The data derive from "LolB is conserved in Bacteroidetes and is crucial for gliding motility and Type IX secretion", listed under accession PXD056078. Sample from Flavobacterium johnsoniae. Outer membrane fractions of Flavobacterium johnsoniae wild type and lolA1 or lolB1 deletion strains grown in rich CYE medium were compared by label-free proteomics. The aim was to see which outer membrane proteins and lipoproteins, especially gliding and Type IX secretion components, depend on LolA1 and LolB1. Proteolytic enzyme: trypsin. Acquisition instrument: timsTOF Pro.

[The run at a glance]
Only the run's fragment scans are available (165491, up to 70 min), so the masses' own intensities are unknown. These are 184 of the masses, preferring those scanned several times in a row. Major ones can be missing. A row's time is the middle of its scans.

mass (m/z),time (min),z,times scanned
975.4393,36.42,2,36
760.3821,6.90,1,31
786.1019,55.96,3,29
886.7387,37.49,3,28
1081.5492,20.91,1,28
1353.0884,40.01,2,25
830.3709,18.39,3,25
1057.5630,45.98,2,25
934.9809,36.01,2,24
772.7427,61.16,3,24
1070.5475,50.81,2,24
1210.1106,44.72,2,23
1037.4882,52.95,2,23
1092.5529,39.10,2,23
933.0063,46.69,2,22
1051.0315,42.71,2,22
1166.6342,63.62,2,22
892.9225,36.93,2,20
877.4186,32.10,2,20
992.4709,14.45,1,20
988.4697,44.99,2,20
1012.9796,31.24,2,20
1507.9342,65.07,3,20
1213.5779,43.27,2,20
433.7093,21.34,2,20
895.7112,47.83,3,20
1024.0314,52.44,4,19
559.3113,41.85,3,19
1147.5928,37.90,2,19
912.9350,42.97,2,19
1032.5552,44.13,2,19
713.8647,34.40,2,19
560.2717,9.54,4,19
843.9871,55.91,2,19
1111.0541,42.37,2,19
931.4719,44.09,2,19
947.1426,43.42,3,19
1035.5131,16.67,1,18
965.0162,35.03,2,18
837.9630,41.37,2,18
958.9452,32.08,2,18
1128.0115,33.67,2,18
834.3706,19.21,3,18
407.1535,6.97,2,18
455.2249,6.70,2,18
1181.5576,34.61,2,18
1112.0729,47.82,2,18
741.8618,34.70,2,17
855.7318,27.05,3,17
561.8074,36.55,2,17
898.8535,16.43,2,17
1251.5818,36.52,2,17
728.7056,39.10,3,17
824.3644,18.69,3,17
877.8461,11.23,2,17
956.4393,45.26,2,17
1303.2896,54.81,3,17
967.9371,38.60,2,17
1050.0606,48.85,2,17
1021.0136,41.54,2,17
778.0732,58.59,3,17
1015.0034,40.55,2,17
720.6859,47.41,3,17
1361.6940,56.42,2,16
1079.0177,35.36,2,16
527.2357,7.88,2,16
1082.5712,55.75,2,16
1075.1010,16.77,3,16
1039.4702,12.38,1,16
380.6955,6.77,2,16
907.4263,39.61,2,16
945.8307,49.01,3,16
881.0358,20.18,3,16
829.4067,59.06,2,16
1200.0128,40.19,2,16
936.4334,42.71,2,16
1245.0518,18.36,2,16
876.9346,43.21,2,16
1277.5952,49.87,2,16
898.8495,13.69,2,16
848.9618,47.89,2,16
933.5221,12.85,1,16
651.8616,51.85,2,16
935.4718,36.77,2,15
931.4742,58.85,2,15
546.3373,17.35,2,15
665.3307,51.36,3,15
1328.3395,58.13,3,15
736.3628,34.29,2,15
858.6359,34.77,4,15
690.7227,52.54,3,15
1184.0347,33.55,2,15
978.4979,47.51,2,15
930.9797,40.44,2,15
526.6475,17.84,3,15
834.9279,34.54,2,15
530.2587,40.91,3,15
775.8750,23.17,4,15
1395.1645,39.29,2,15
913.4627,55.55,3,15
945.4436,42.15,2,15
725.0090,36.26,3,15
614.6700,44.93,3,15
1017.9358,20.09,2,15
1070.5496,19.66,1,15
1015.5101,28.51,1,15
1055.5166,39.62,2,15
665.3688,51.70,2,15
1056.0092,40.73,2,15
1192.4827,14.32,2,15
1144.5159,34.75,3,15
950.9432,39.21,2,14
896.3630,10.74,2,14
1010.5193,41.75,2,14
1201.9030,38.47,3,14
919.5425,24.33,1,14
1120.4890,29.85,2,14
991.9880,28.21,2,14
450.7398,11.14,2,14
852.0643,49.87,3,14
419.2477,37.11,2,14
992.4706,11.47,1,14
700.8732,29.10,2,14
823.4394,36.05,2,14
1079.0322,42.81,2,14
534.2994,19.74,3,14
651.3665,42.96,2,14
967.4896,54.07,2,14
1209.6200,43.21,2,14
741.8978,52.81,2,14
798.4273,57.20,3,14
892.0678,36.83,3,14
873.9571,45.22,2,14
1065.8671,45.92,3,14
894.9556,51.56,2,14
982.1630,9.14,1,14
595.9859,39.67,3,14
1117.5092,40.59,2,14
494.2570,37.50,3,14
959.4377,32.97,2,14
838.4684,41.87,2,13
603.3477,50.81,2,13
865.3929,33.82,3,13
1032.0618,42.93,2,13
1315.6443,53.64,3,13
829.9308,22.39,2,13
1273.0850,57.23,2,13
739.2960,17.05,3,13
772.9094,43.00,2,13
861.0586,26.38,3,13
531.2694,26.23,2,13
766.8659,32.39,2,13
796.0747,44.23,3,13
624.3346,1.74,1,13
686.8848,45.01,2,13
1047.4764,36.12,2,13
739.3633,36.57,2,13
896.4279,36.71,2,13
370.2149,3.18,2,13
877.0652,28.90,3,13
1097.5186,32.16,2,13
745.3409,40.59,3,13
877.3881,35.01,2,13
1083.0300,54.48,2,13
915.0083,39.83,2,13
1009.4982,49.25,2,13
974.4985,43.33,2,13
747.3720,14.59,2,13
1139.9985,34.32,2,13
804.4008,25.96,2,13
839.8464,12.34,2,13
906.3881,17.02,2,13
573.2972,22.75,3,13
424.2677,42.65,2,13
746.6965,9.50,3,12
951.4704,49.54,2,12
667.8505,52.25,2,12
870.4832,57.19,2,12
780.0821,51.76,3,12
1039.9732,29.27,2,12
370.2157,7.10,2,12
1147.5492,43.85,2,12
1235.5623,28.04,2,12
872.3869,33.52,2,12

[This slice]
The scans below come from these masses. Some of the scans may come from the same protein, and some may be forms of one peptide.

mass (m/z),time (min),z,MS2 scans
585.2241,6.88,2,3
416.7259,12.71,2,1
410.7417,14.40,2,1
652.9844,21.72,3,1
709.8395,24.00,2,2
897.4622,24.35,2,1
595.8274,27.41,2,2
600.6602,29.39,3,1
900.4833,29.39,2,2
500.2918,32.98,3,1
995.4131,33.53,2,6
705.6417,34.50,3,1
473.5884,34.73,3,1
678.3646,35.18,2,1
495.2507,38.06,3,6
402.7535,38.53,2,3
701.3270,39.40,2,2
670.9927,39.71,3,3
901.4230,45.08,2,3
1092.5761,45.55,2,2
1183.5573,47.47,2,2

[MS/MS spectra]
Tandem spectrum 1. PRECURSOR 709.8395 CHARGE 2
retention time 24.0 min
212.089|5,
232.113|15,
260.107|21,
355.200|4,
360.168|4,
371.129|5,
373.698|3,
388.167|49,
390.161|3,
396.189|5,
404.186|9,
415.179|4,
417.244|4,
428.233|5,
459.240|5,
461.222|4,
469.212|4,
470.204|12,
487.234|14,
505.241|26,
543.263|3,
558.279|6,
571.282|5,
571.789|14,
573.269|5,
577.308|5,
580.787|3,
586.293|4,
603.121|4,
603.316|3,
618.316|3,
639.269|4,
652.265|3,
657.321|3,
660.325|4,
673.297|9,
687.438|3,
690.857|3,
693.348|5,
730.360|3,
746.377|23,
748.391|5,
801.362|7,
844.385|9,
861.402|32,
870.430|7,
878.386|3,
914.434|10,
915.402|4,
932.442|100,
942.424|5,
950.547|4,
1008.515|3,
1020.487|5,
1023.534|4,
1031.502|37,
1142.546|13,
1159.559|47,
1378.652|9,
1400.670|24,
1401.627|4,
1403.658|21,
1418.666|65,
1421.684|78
Possible identities:
#1 C(cam)VQVADQLTDNR (prob. 99%)
Source protein: NADH dehydrogenase subunit G (SAMN05444388_101710, A0A1M6QB21)
Explained peaks:
- 932.442: y8+
- 1418.666: precursor+
- 388.167: b3+
- 1159.559: y10+
- 1031.502: y9+
- 861.402: y7+
- 505.241: y4+
- 746.377: y6+
- 260.107: b2+
- 232.113: a2+
- 487.234: b4+
- 1142.546: y10-NH3+
- 470.204: b4-NH3+
- 914.434: b8+
- 844.385: y7-NH3+
- 404.186: y3+
- 673.297: b6+
- 801.362: b7+
- 558.279: b5+
- 459.240: a4+
- 571.282: y10-H2O++
- 915.402: y8-NH3+
- 360.168: a3+
- 618.316: y5+
- 373.698: y6++

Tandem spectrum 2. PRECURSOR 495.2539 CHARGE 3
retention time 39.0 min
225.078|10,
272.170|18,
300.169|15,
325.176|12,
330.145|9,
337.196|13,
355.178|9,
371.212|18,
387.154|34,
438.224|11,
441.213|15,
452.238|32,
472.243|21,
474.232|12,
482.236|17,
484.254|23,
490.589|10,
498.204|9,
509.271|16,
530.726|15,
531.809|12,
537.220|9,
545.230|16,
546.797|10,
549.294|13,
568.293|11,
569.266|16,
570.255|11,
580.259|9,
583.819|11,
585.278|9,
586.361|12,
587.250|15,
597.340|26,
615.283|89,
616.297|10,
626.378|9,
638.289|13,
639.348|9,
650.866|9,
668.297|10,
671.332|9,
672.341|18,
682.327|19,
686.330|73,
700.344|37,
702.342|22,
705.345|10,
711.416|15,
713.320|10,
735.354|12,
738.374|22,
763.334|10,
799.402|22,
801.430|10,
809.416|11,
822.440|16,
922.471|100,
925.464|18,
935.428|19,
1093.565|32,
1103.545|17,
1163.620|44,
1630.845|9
Possible identities: no confident match
Seems to contain ions of: LWATNNIAGLTSHLEHAK, charge 4, m/z 494.76; its peaks: b2+ 300.169, y4+ 484.254, y5+ 597.340, b6+ 700.344, y8+ 922.471, y11+ 1163.620

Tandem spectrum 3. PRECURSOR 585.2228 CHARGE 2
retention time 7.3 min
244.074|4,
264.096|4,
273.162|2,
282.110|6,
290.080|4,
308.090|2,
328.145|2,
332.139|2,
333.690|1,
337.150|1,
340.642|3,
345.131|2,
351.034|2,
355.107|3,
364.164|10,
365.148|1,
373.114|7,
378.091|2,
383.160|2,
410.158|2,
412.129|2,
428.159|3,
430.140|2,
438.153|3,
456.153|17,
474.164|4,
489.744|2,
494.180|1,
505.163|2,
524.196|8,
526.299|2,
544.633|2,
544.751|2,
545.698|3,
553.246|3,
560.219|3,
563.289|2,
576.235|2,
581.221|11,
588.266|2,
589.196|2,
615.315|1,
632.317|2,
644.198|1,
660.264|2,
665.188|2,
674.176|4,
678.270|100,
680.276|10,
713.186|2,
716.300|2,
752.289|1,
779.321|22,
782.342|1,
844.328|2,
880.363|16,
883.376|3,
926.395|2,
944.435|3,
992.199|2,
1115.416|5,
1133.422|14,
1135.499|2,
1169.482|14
Possible identities:
#1 EC(cam)TTPGC(cam)C(cam)GK (prob. 99%)
Source protein: NADH dehydrogenase subunit G (SAMN05444388_101710, A0A1M6QB21)
Explained peaks:
- 678.270: y6+
- 779.321: y7+
- 880.363: y8+
- 581.221: y5+
- 364.164: y3+
- 524.196: y4+
- 373.114: b3-H2O+
- 290.080: b2+
- 474.164: b4-H2O+
- 378.091: int(GC(cam)C(cam))

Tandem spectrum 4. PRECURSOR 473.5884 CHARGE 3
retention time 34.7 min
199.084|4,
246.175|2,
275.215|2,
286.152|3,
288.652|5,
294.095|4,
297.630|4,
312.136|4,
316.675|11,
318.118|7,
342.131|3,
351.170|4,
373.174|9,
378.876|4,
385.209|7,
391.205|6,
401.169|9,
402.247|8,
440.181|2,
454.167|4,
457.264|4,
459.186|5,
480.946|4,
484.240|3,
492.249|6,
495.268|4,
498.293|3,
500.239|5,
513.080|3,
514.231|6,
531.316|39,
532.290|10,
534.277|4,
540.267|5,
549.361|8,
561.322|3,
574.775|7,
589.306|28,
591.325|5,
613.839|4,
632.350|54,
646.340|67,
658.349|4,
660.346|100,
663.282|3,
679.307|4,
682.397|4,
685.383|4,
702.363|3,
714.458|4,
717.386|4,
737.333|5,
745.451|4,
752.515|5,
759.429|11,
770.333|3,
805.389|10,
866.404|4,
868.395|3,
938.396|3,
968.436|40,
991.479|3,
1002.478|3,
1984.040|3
Possible identities:
#1 LRDFGAIDGDLVK (prob. 90%)
Source protein: Secreted protein (SAMN05444388_105122, A0A1M7BS71)
Explained peaks:
- 660.346: b6+
- 646.340: y6+
- 632.350: a6+
- 531.316: y5+
- 589.306: b5+
- 759.429: y7+
- 532.290: b4+
- 401.169: int(IDGD)
- 385.209: int(GDLV)
- 457.264: y4-NH3+
- 286.152: b5-H2O++

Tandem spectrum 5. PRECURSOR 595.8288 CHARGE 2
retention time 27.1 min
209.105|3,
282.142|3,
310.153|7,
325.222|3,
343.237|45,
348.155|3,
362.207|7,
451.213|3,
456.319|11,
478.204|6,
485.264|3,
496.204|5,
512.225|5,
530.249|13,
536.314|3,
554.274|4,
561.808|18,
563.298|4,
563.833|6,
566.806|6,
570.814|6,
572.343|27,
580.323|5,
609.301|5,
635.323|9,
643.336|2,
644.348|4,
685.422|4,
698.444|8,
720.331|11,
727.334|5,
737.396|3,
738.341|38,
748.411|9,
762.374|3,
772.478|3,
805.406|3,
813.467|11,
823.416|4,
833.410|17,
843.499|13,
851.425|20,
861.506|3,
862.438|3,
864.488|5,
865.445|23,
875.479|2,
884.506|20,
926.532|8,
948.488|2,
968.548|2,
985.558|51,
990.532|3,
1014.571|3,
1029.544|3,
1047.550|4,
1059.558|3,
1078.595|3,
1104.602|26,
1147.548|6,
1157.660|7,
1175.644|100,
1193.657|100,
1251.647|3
Possible identities:
#1 ISM(ox)ASIPLTNK (prob. 90%)
Source protein: NADH dehydrogenase subunit G (SAMN05444388_101710, A0A1M6QB21)
Explained peaks:
- 572.343: y5+
- 843.499: y8+
- 926.532: y9-CH4SO+
- 362.207: y3+
- 563.833: precursor-CH4SO++
- 685.422: y6+
- 348.155: b3+
- 990.532: y9+
- 1059.558: y10-H2O+

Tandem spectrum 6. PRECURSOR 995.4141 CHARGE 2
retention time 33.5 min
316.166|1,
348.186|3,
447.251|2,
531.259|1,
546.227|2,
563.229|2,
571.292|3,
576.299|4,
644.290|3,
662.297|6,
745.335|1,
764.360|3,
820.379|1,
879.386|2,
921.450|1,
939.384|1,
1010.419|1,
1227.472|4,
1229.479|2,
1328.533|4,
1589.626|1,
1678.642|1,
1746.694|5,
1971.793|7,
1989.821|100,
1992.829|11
Possible identities:
#1 LMASC(cam)VTGC(cam)MDGMEVNSK (prob. 99%)
Source protein: NADH dehydrogenase subunit G (SAMN05444388_101710, A0A1M6QB21)
Explained peaks:
- 1989.821: precursor+
- 662.297: b6+
- 1227.472: y11+
- 1328.533: y12+
- 576.299: y5+
- 348.186: y3+
- 764.360: y7+
- 644.290: b6-H2O+
- 879.386: y8+
- 563.229: b5+
- 447.251: y4+
- 820.379: b8+
- 745.335: b7-H2O+
- 1010.419: y9+
- 316.166: b3+

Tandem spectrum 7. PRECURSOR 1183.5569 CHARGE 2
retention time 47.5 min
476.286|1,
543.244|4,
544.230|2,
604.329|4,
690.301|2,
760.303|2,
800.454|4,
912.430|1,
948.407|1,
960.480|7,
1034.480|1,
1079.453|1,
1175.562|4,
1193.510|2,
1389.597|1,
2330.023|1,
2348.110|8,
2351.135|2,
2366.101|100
Possible identities:
#1 AIDNEFSGNMIDVC(cam)PVGALTDK (prob. 90%)
Source protein: NADH dehydrogenase subunit G (SAMN05444388_101710, A0A1M6QB21)
Explained peaks:
- 2366.101: precursor+
- 960.480: y9+
- 543.244: b5+
- 800.454: y8+
- 604.329: y6+
- 690.301: b6+
- 760.303: b7-NH3+
- 1079.453: b10+
- 948.407: b9+
- 1389.597: b13-NH3+
- 912.430: y17++

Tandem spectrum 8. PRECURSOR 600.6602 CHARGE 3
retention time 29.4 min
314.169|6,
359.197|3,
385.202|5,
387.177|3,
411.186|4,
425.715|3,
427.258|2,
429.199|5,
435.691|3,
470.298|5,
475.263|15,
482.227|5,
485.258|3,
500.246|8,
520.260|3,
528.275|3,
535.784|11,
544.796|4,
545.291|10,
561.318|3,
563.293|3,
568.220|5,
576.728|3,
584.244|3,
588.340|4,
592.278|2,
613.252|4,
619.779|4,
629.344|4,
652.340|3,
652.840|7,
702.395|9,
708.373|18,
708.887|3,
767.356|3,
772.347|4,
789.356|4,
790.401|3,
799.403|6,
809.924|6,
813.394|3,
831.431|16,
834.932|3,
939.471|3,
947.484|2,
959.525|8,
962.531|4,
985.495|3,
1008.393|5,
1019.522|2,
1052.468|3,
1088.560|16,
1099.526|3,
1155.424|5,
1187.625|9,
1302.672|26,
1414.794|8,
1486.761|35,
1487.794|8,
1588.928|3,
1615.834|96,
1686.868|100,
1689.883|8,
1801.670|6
Possible identities:
#1 IAEALDVEKENINSVR (prob. 99%)
Source protein: 4-hydroxy-tetrahydrodipicolinate reductase (BKM63_15595, A0A1J7CHR6)
Explained peaks:
- 1686.868: y15+
- 1615.834: y14+
- 1486.761: y13+
- 1302.672: y11+
- 708.373: y12++
- 831.431: y7+
- 1088.560: y9+
- 475.263: y4+
- 535.784: y9-H2O++
- 702.395: y6+
- 1187.625: y10+
- 959.525: y8+
- 799.403: y14-H2O++
- 314.169: b3+
- 385.202: b4+
- 429.199: int(EALD)
- 588.340: y5+
- 544.796: y9++
- 485.258: b9++
- 834.932: y15-H2O++

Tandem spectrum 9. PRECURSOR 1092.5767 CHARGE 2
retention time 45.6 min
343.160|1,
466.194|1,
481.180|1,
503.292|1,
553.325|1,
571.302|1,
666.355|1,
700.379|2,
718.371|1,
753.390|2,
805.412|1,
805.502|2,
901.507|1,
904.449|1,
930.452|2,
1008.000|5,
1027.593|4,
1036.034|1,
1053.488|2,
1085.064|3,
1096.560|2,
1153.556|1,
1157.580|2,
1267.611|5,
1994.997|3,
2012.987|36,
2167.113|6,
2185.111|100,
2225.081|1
Possible identities:
#1 VTIDGQSIDVEPGTTILQAAR (prob. 60%)
Source protein: NADH dehydrogenase subunit G (SAMN05444388_101710, A0A1M6QB21), if the peptide is right
Explained peaks:
- 1027.593: y10+
- 1157.580: b11+

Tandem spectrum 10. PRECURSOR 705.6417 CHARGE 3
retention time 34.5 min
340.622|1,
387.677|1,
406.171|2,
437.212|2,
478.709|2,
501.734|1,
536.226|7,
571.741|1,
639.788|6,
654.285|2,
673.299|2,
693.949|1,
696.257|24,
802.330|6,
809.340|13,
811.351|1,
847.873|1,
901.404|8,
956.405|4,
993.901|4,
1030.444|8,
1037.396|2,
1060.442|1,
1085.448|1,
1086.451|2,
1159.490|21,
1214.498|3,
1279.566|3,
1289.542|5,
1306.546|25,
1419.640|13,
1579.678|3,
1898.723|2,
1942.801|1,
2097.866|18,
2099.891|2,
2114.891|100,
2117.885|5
Possible identities:
#1 KDEYHEVEEFIC(cam)NSC(cam)R (prob. 99%)
Source protein: NADH dehydrogenase subunit G (SAMN05444388_101710, A0A1M6QB21)
Explained peaks:
- 2114.891: precursor+
- 1306.546: b10+
- 696.257: y5+
- 1159.490: b9+
- 1419.640: b11+
- 809.340: y6+
- 1030.444: b8+
- 901.404: b7+
- 536.226: b4+
- 802.330: b6+
- 1289.542: b10-NH3+
- 956.405: y7+
- 993.901: y15++
- 1579.678: b12+
- 1214.498: y9+
- 673.299: b5+
- 478.709: y7++
- 1086.451: y8+ M+1
- 1085.448: y8+
- 571.741: b9-NH3++

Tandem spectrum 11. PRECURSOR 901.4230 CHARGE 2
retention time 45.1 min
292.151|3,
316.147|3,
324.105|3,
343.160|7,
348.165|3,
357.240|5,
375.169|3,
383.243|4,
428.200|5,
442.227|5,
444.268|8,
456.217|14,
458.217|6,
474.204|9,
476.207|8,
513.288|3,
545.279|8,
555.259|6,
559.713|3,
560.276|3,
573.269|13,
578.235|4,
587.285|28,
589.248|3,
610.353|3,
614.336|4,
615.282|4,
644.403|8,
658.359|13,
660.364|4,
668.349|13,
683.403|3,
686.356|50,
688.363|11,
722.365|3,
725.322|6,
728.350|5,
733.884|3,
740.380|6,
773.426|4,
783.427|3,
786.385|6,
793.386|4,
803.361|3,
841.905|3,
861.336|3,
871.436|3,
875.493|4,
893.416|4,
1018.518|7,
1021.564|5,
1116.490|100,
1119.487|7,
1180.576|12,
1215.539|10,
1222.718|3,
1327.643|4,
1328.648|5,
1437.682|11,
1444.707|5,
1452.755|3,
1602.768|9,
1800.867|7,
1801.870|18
Possible identities:
#1 MIGGDLVPPAMC(cam)YYSK (prob. 90%)
Source protein: NADH dehydrogenase subunit G (SAMN05444388_101710, A0A1M6QB21)
Explained peaks:
- 1116.490: y9+
- 686.356: b7+
- 587.285: b6+
- 658.359: a7+
- 668.349: b7-H2O+
- 1215.539: y10+
- 474.204: b5+
- 343.160: int(IGGD)
- 1328.648: y11+
- 560.276: y4+
- 324.105: int(C(cam)Y)
Apparently also in the isolation window: EAFQFYDEESLSPLK, charge 2, m/z 901.93; its peaks: y6+ 644.403, y10+ 1180.576, y11+ 1327.643, y13+ 1602.768

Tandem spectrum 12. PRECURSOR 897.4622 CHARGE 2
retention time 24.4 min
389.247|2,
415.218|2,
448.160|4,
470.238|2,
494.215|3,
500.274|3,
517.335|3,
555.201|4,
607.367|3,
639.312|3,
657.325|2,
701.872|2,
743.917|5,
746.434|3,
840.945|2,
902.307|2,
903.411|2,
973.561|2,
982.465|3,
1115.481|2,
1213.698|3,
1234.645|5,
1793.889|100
Possible identities:
#1 DSVINQNNYTQKLEK (prob. 90%)
Source protein: NADH dehydrogenase subunit G (SAMN05444388_101710, A0A1M6QB21)
Explained peaks:
- 746.434: y6+
- 639.312: b6-H2O+
- 517.335: y4+
- 415.218: b4+
- 389.247: y3+
- 657.325: b6+

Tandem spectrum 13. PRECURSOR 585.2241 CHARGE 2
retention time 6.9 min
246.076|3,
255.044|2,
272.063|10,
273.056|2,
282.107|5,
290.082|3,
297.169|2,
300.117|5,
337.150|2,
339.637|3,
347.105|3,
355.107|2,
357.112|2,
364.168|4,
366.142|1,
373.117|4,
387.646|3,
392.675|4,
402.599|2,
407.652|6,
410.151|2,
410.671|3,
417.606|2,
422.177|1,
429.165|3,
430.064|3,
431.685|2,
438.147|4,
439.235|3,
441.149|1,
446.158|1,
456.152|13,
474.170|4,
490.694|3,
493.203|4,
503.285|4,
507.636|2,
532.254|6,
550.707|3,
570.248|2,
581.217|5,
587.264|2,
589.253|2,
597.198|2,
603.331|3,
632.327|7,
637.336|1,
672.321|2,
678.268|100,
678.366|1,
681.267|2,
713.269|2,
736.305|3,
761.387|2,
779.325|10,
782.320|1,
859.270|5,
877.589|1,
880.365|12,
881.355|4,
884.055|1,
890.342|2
The same precursor as scan 3 and at about the same time. Recurring here: scan 3's b2+, y3+, y5+, y6+, y7+ and y8+.
Possible identities:
#1 EC(cam)TTPGC(cam)C(cam)GK (prob. 99%)
Source protein: NADH dehydrogenase subunit G (SAMN05444388_101710, A0A1M6QB21)
Explained peaks:
- 678.268: y6+
- 880.365: y8+
- 779.325: y7+
- 581.217: y5+
- 474.170: b4-H2O+
- 373.117: b3-H2O+
- 364.168: y3+
- 290.082: b2+
- 339.637: y6++
- 431.685: y8-H2O++

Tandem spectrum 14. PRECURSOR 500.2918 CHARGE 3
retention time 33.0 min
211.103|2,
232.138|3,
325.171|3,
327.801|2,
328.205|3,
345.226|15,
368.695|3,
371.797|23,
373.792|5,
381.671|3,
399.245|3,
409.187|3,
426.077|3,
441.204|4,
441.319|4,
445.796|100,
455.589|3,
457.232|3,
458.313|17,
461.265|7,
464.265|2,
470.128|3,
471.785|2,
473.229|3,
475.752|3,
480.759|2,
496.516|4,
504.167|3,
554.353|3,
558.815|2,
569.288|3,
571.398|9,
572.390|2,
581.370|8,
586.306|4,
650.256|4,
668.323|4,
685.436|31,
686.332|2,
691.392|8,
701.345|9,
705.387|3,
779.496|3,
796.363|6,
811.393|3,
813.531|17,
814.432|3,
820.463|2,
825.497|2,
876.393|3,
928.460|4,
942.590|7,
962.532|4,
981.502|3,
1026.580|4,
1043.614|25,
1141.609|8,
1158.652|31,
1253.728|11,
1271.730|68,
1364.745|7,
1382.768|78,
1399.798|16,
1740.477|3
Possible identities:
#1 VQIDTEKNILLGR (prob. 99%)
Source protein: NADH dehydrogenase subunit G (SAMN05444388_101710, A0A1M6QB21)
Explained peaks:
- 1382.768: y12-NH3+
- 1271.730: y11+
- 685.436: y6+
- 1158.652: y10+
- 1043.614: y9+
- 813.531: y7+
- 458.313: y4+
- 1399.798: y12+
- 345.226: y3+
- 1253.728: y11-H2O+
- 571.398: y5+
- 691.392: y12-H2O++
- 1141.609: y10-NH3+
- 942.590: y8+
- 928.460: b8+
- 1026.580: y9-NH3+
- 668.323: b6-H2O+
- 814.432: b7+
- 232.138: y2+
- 471.785: y8++
- 686.332: b6+

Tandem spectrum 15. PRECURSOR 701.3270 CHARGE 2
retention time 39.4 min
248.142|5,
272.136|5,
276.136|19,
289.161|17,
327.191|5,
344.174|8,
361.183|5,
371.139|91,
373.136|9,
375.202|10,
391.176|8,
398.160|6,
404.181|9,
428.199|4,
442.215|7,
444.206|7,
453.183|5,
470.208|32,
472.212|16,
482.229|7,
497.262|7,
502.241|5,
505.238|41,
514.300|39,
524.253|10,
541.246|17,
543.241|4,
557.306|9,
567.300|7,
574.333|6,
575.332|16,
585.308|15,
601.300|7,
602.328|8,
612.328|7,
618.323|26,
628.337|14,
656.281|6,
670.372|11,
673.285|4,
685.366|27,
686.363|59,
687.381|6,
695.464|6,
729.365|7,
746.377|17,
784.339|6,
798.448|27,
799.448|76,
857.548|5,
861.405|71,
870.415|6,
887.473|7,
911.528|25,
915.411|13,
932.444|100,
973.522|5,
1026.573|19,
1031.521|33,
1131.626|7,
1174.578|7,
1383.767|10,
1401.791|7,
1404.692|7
Compared with scan 1, this peptide measures about 17.03 Da lighter. Recurring here: scan 1's y3+, y4+, y5+, y6+, y7+, y8+ and y9+. Moved by the same mass: that scan's b3+ to 371.139, b4+ to 470.208, b5+ to 541.246, b6+ to 656.281, b7+ to 784.339.
Possible identities:
#1 C(pyrocam)VQVADQLTDNR (prob. 70%)
Source protein: NADH dehydrogenase subunit G (SAMN05444388_101710, A0A1M6QB21), if the peptide is right
Explained peaks:
- 932.444: y8+
- 371.139: b3+
- 861.405: y7+
- 505.238: y4+
- 1031.521: y9+
- 470.208: b4+
- 618.323: y5+
- 289.161: y2+
- 746.377: y6+
- 541.246: b5+
- 915.411: y8-NH3+
- 404.181: y3+
- 729.365: y6-NH3+
- 442.215: a4+
- 601.300: y5-NH3+
- 656.281: b6+
- 784.339: b7+
- 272.136: y2-NH3+
- 453.183: b4-NH3+

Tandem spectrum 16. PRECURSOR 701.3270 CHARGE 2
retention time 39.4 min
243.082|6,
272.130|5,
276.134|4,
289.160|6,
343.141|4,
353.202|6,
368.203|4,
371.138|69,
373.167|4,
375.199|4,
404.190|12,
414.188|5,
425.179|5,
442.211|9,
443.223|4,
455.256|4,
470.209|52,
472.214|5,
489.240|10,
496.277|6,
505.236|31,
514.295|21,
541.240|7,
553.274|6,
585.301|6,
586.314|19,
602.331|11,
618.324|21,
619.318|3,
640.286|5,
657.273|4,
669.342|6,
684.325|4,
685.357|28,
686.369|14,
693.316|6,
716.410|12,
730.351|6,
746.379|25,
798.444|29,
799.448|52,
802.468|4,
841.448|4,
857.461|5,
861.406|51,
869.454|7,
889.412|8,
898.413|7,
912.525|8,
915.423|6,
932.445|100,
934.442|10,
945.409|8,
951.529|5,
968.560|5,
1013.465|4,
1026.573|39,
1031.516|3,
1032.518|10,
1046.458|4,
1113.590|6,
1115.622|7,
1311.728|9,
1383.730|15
Compared with scan 1, the neutral mass is about 17.03 Da lighter. The peaks in common include that scan's y3+, y4+, y5+, y6+, y7+, y8+ and y9+. Shifted by that mass: that scan's b2+ to 243.082, b3+ to 371.138, b4+ to 470.209.
Possible identities:
#1 C(pyrocam)VQVADQLTDNR (prob. 75%)
Source protein: NADH dehydrogenase subunit G (SAMN05444388_101710, A0A1M6QB21), if the peptide is right
Explained peaks:
- 932.445: y8+
- 371.138: b3+
- 470.209: b4+
- 861.406: y7+
- 505.236: y4+
- 746.379: y6+
- 618.324: y5+
- 404.190: y3+
- 442.211: a4+
- 541.240: b5+
- 243.082: b2+
- 289.160: y2+
- 915.423: y8-NH3+
- 272.130: y2-NH3+
- 343.141: a3+
- 1031.516: y9+

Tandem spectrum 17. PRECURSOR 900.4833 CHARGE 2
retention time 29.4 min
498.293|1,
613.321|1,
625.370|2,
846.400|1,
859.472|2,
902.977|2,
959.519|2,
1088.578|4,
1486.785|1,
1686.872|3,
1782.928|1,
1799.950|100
The same neutral mass as scan 8, in a different charge state and at about the same time. Recurring here: that scan's y8+, y9+, y13+ and y15+.
Possible identities:
#1 IAEALDVEKENINSVR (prob. 90%)
Source protein: 4-hydroxy-tetrahydrodipicolinate reductase (BKM63_15595, A0A1J7CHR6)
Explained peaks:
- 1799.950: precursor+
- 1088.578: y9+
- 1686.872: y15+
- 959.519: y8+
- 1486.785: y13+
- 613.321: b6+
- 498.293: b5+

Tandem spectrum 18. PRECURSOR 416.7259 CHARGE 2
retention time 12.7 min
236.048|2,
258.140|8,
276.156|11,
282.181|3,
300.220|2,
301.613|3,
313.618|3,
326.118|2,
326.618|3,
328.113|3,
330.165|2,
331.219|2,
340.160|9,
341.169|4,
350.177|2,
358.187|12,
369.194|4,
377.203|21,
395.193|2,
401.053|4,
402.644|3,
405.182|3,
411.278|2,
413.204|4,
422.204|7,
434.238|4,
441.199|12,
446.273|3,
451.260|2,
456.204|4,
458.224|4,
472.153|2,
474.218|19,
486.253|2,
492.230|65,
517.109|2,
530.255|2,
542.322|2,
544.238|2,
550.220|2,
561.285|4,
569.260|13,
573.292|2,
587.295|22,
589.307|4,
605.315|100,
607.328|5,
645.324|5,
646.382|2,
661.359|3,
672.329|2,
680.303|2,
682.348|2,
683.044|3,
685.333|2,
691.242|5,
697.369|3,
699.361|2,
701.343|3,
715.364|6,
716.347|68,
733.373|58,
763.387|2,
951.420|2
Against scan 14, this peptide measures about 666.42 Da lighter. Shifted by that mass: that scan's y9+ to 377.203 (y3+ here), y10+ to 492.230 (y4+ here), y11+ to 605.315 (y5+ here), y12+ to 733.373 (y6+ here).
Possible identities:
#1 VQIDTEK (prob. 99%)
Source protein: NADH dehydrogenase subunit G (SAMN05444388_101710, A0A1M6QB21)
Explained peaks:
- 605.315: y5+
- 716.347: y6-NH3+
- 492.230: y4+
- 733.373: y6+
- 377.203: y3+
- 474.218: y4-H2O+
- 358.187: y6-H2O++
- 276.156: y2+
- 715.364: y6-H2O+
- 458.224: int(QIDT)
- 330.165: int(IDT)

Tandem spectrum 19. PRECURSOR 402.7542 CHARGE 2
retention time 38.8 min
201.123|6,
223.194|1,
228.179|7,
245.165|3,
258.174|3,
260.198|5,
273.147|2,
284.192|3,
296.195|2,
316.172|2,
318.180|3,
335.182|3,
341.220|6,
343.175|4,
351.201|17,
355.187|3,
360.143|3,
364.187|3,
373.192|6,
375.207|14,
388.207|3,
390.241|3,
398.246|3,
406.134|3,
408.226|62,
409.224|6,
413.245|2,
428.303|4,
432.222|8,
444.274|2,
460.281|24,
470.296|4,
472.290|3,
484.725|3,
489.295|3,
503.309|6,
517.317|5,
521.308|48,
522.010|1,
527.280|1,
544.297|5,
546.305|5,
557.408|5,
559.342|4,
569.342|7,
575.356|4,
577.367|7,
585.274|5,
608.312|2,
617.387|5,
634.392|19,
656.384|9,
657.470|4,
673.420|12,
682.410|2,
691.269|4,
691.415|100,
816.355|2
Possible identities:
#1 IGLIGFGK (prob. 85%)
Source protein: 4-hydroxy-tetrahydrodipicolinate reductase (BKM63_15595, A0A1J7CHR6)
Explained peaks:
- 691.415: y7+
- 408.226: y4+
- 521.308: y5+
- 634.392: y6+
- 351.201: y3+
- 341.220: int(GLIG)
- 318.180: int(IGF)
- 284.192: b3+

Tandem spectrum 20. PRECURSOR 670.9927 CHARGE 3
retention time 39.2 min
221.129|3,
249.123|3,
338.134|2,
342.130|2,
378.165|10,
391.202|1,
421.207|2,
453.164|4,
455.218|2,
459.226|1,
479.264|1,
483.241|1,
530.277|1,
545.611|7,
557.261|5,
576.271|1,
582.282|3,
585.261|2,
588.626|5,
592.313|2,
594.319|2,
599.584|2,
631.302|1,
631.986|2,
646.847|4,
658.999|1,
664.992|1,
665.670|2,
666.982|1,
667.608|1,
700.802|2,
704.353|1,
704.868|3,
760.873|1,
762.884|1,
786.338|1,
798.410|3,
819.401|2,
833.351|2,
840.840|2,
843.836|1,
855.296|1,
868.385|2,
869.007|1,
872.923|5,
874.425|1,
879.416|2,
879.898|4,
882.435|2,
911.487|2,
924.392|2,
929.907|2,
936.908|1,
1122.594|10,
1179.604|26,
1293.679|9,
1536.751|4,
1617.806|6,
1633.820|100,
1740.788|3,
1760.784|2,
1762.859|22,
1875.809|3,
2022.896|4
Possible identities:
#1 TFEPEDIGPNIQLHMNR (prob. 99%)
Source protein: NADH dehydrogenase subunit G (SAMN05444388_101710, A0A1M6QB21)
Explained peaks:
- 1633.820: y14+
- 1179.604: y10+
- 1762.859: y15+
- 378.165: b3+
- 1122.594: y9+
- 557.261: y4+
- 872.923: y15-H2O++
- 1536.751: y13+
- 646.847: y11++
- 798.410: y6+
- 221.129: a2+
- 249.123: b2+
- 911.487: y7+
- 342.130: int(PED)
- 664.992: precursor-H2O+++
- 704.353: y12++

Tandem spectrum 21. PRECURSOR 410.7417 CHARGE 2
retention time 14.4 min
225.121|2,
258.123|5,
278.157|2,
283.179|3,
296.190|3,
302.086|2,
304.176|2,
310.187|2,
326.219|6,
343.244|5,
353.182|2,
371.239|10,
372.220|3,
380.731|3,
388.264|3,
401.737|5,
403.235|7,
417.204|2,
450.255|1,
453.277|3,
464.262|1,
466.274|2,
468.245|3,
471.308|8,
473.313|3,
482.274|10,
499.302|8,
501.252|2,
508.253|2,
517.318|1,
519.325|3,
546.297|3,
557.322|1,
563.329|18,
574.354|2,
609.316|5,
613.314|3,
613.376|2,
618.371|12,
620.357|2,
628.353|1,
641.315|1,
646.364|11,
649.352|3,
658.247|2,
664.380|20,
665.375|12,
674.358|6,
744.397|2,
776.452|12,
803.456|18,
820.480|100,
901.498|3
Possible identities: unidentified

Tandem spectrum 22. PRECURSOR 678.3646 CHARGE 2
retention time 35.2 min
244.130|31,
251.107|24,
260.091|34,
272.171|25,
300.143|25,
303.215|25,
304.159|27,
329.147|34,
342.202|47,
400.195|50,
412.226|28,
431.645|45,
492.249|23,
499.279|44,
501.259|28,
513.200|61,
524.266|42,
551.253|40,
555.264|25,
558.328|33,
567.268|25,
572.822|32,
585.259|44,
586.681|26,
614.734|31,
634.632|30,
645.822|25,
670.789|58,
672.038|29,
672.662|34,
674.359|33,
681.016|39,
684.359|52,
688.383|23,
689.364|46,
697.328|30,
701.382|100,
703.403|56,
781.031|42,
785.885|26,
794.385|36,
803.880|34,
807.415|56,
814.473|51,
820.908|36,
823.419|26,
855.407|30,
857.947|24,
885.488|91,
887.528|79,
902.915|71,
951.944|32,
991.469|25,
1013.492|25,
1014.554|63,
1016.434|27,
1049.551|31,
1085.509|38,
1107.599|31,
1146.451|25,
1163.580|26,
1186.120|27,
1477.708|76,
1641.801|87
Possible identities: none found

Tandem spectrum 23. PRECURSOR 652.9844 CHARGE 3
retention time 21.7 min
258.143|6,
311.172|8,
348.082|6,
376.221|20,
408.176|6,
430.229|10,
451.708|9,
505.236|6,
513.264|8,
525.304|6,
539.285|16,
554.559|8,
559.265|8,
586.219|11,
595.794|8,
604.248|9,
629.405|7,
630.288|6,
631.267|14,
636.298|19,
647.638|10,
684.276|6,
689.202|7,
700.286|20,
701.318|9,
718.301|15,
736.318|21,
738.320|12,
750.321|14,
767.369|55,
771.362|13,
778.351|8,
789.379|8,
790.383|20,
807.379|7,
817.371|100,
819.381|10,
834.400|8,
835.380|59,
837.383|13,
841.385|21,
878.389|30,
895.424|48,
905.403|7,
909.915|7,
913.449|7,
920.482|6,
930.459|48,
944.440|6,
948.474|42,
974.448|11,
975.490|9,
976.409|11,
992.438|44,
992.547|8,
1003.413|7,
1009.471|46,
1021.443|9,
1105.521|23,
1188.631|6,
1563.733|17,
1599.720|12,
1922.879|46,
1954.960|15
Possible identities:
#1 EFEKDSVINQNNYTQK (prob. 90%)
Source protein: NADH dehydrogenase subunit G (SAMN05444388_101710, A0A1M6QB21)
Explained peaks:
- 817.371: b7-H2O+
- 835.380: b7+
- 767.369: y6+
- 895.424: y7+
- 930.459: b8-H2O+
- 1009.471: y8+
- 992.438: y8-NH3+
- 948.474: b8+
- 878.389: y7-NH3+
- 1105.521: y9-NH3+
- 736.318: b6+
- 376.221: y3+
- 636.298: y5-NH3+
- 1563.733: b13-H2O+
- 539.285: y4+
- 718.301: b6-H2O+
- 631.267: b5-H2O+
- 430.229: int(KDSV)
- 701.318: b12-NH3++
- 595.794: b10++
- 505.236: y8++
- 258.143: y2-NH3+

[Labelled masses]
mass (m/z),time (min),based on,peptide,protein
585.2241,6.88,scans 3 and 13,EC(cam)TTPGC(cam)C(cam)GK,NADH dehydrogenase subunit G (A0A1M6QB21)
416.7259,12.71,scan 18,VQIDTEK,NADH dehydrogenase subunit G (A0A1M6QB21)
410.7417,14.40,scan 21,unlabelled,-
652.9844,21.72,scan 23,EFEKDSVINQNNYTQK,NADH dehydrogenase subunit G (A0A1M6QB21)
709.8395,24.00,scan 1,C(cam)VQVADQLTDNR,NADH dehydrogenase subunit G (A0A1M6QB21)
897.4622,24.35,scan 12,DSVINQNNYTQKLEK,NADH dehydrogenase subunit G (A0A1M6QB21)
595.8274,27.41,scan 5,ISM(ox)ASIPLTNK,NADH dehydrogenase subunit G (A0A1M6QB21)
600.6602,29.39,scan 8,IAEALDVEKENINSVR,4-hydroxy-tetrahydrodipicolinate reductase (A0A1J7CHR6)
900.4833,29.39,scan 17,IAEALDVEKENINSVR,4-hydroxy-tetrahydrodipicolinate reductase (A0A1J7CHR6)
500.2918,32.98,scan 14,VQIDTEKNILLGR,NADH dehydrogenase subunit G (A0A1M6QB21)
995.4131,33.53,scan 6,LMASC(cam)VTGC(cam)MDGMEVNSK,NADH dehydrogenase subunit G (A0A1M6QB21)
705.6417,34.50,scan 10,KDEYHEVEEFIC(cam)NSC(cam)R,NADH dehydrogenase subunit G (A0A1M6QB21)
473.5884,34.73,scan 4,LRDFGAIDGDLVK,Secreted protein (A0A1M7BS71)
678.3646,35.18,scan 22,unlabelled,-
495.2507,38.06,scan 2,unlabelled,-
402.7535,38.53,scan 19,IGLIGFGK,4-hydroxy-tetrahydrodipicolinate reductase (A0A1J7CHR6)
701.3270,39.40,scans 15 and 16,C(pyrocam)VQVADQLTDNR (uncertain),"NADH dehydrogenase subunit G (A0A1M6QB21), if the peptide is right"
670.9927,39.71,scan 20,TFEPEDIGPNIQLHMNR,NADH dehydrogenase subunit G (A0A1M6QB21)
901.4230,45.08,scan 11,MIGGDLVPPAMC(cam)YYSK,NADH dehydrogenase subunit G (A0A1M6QB21)
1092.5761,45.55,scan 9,VTIDGQSIDVEPGTTILQAAR (uncertain),"NADH dehydrogenase subunit G (A0A1M6QB21), if the peptide is right"
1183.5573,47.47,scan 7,AIDNEFSGNMIDVC(cam)PVGALTDK,NADH dehydrogenase subunit G (A0A1M6QB21)

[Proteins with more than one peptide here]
- Scans 1, 3, 5, 6, 7, 10, 11, 12, 13, 14, 18, 20 and 23: 12 peptides of NADH dehydrogenase subunit G (SAMN05444388_101710, A0A1M6QB21). These scans cover residues 24-39, 68-85, 140-156, 163-174, 194-215, 234-243, 260-275, 291-322 and 329-339 of its 342 residues. Scans 9, 15 and 16 may belong here too.
- Scans 8, 17 and 19: 2 peptides of 4-hydroxy-tetrahydrodipicolinate reductase (BKM63_15595, A0A1J7CHR6). These scans cover residues 3-10 and 172-187 of its 249 residues.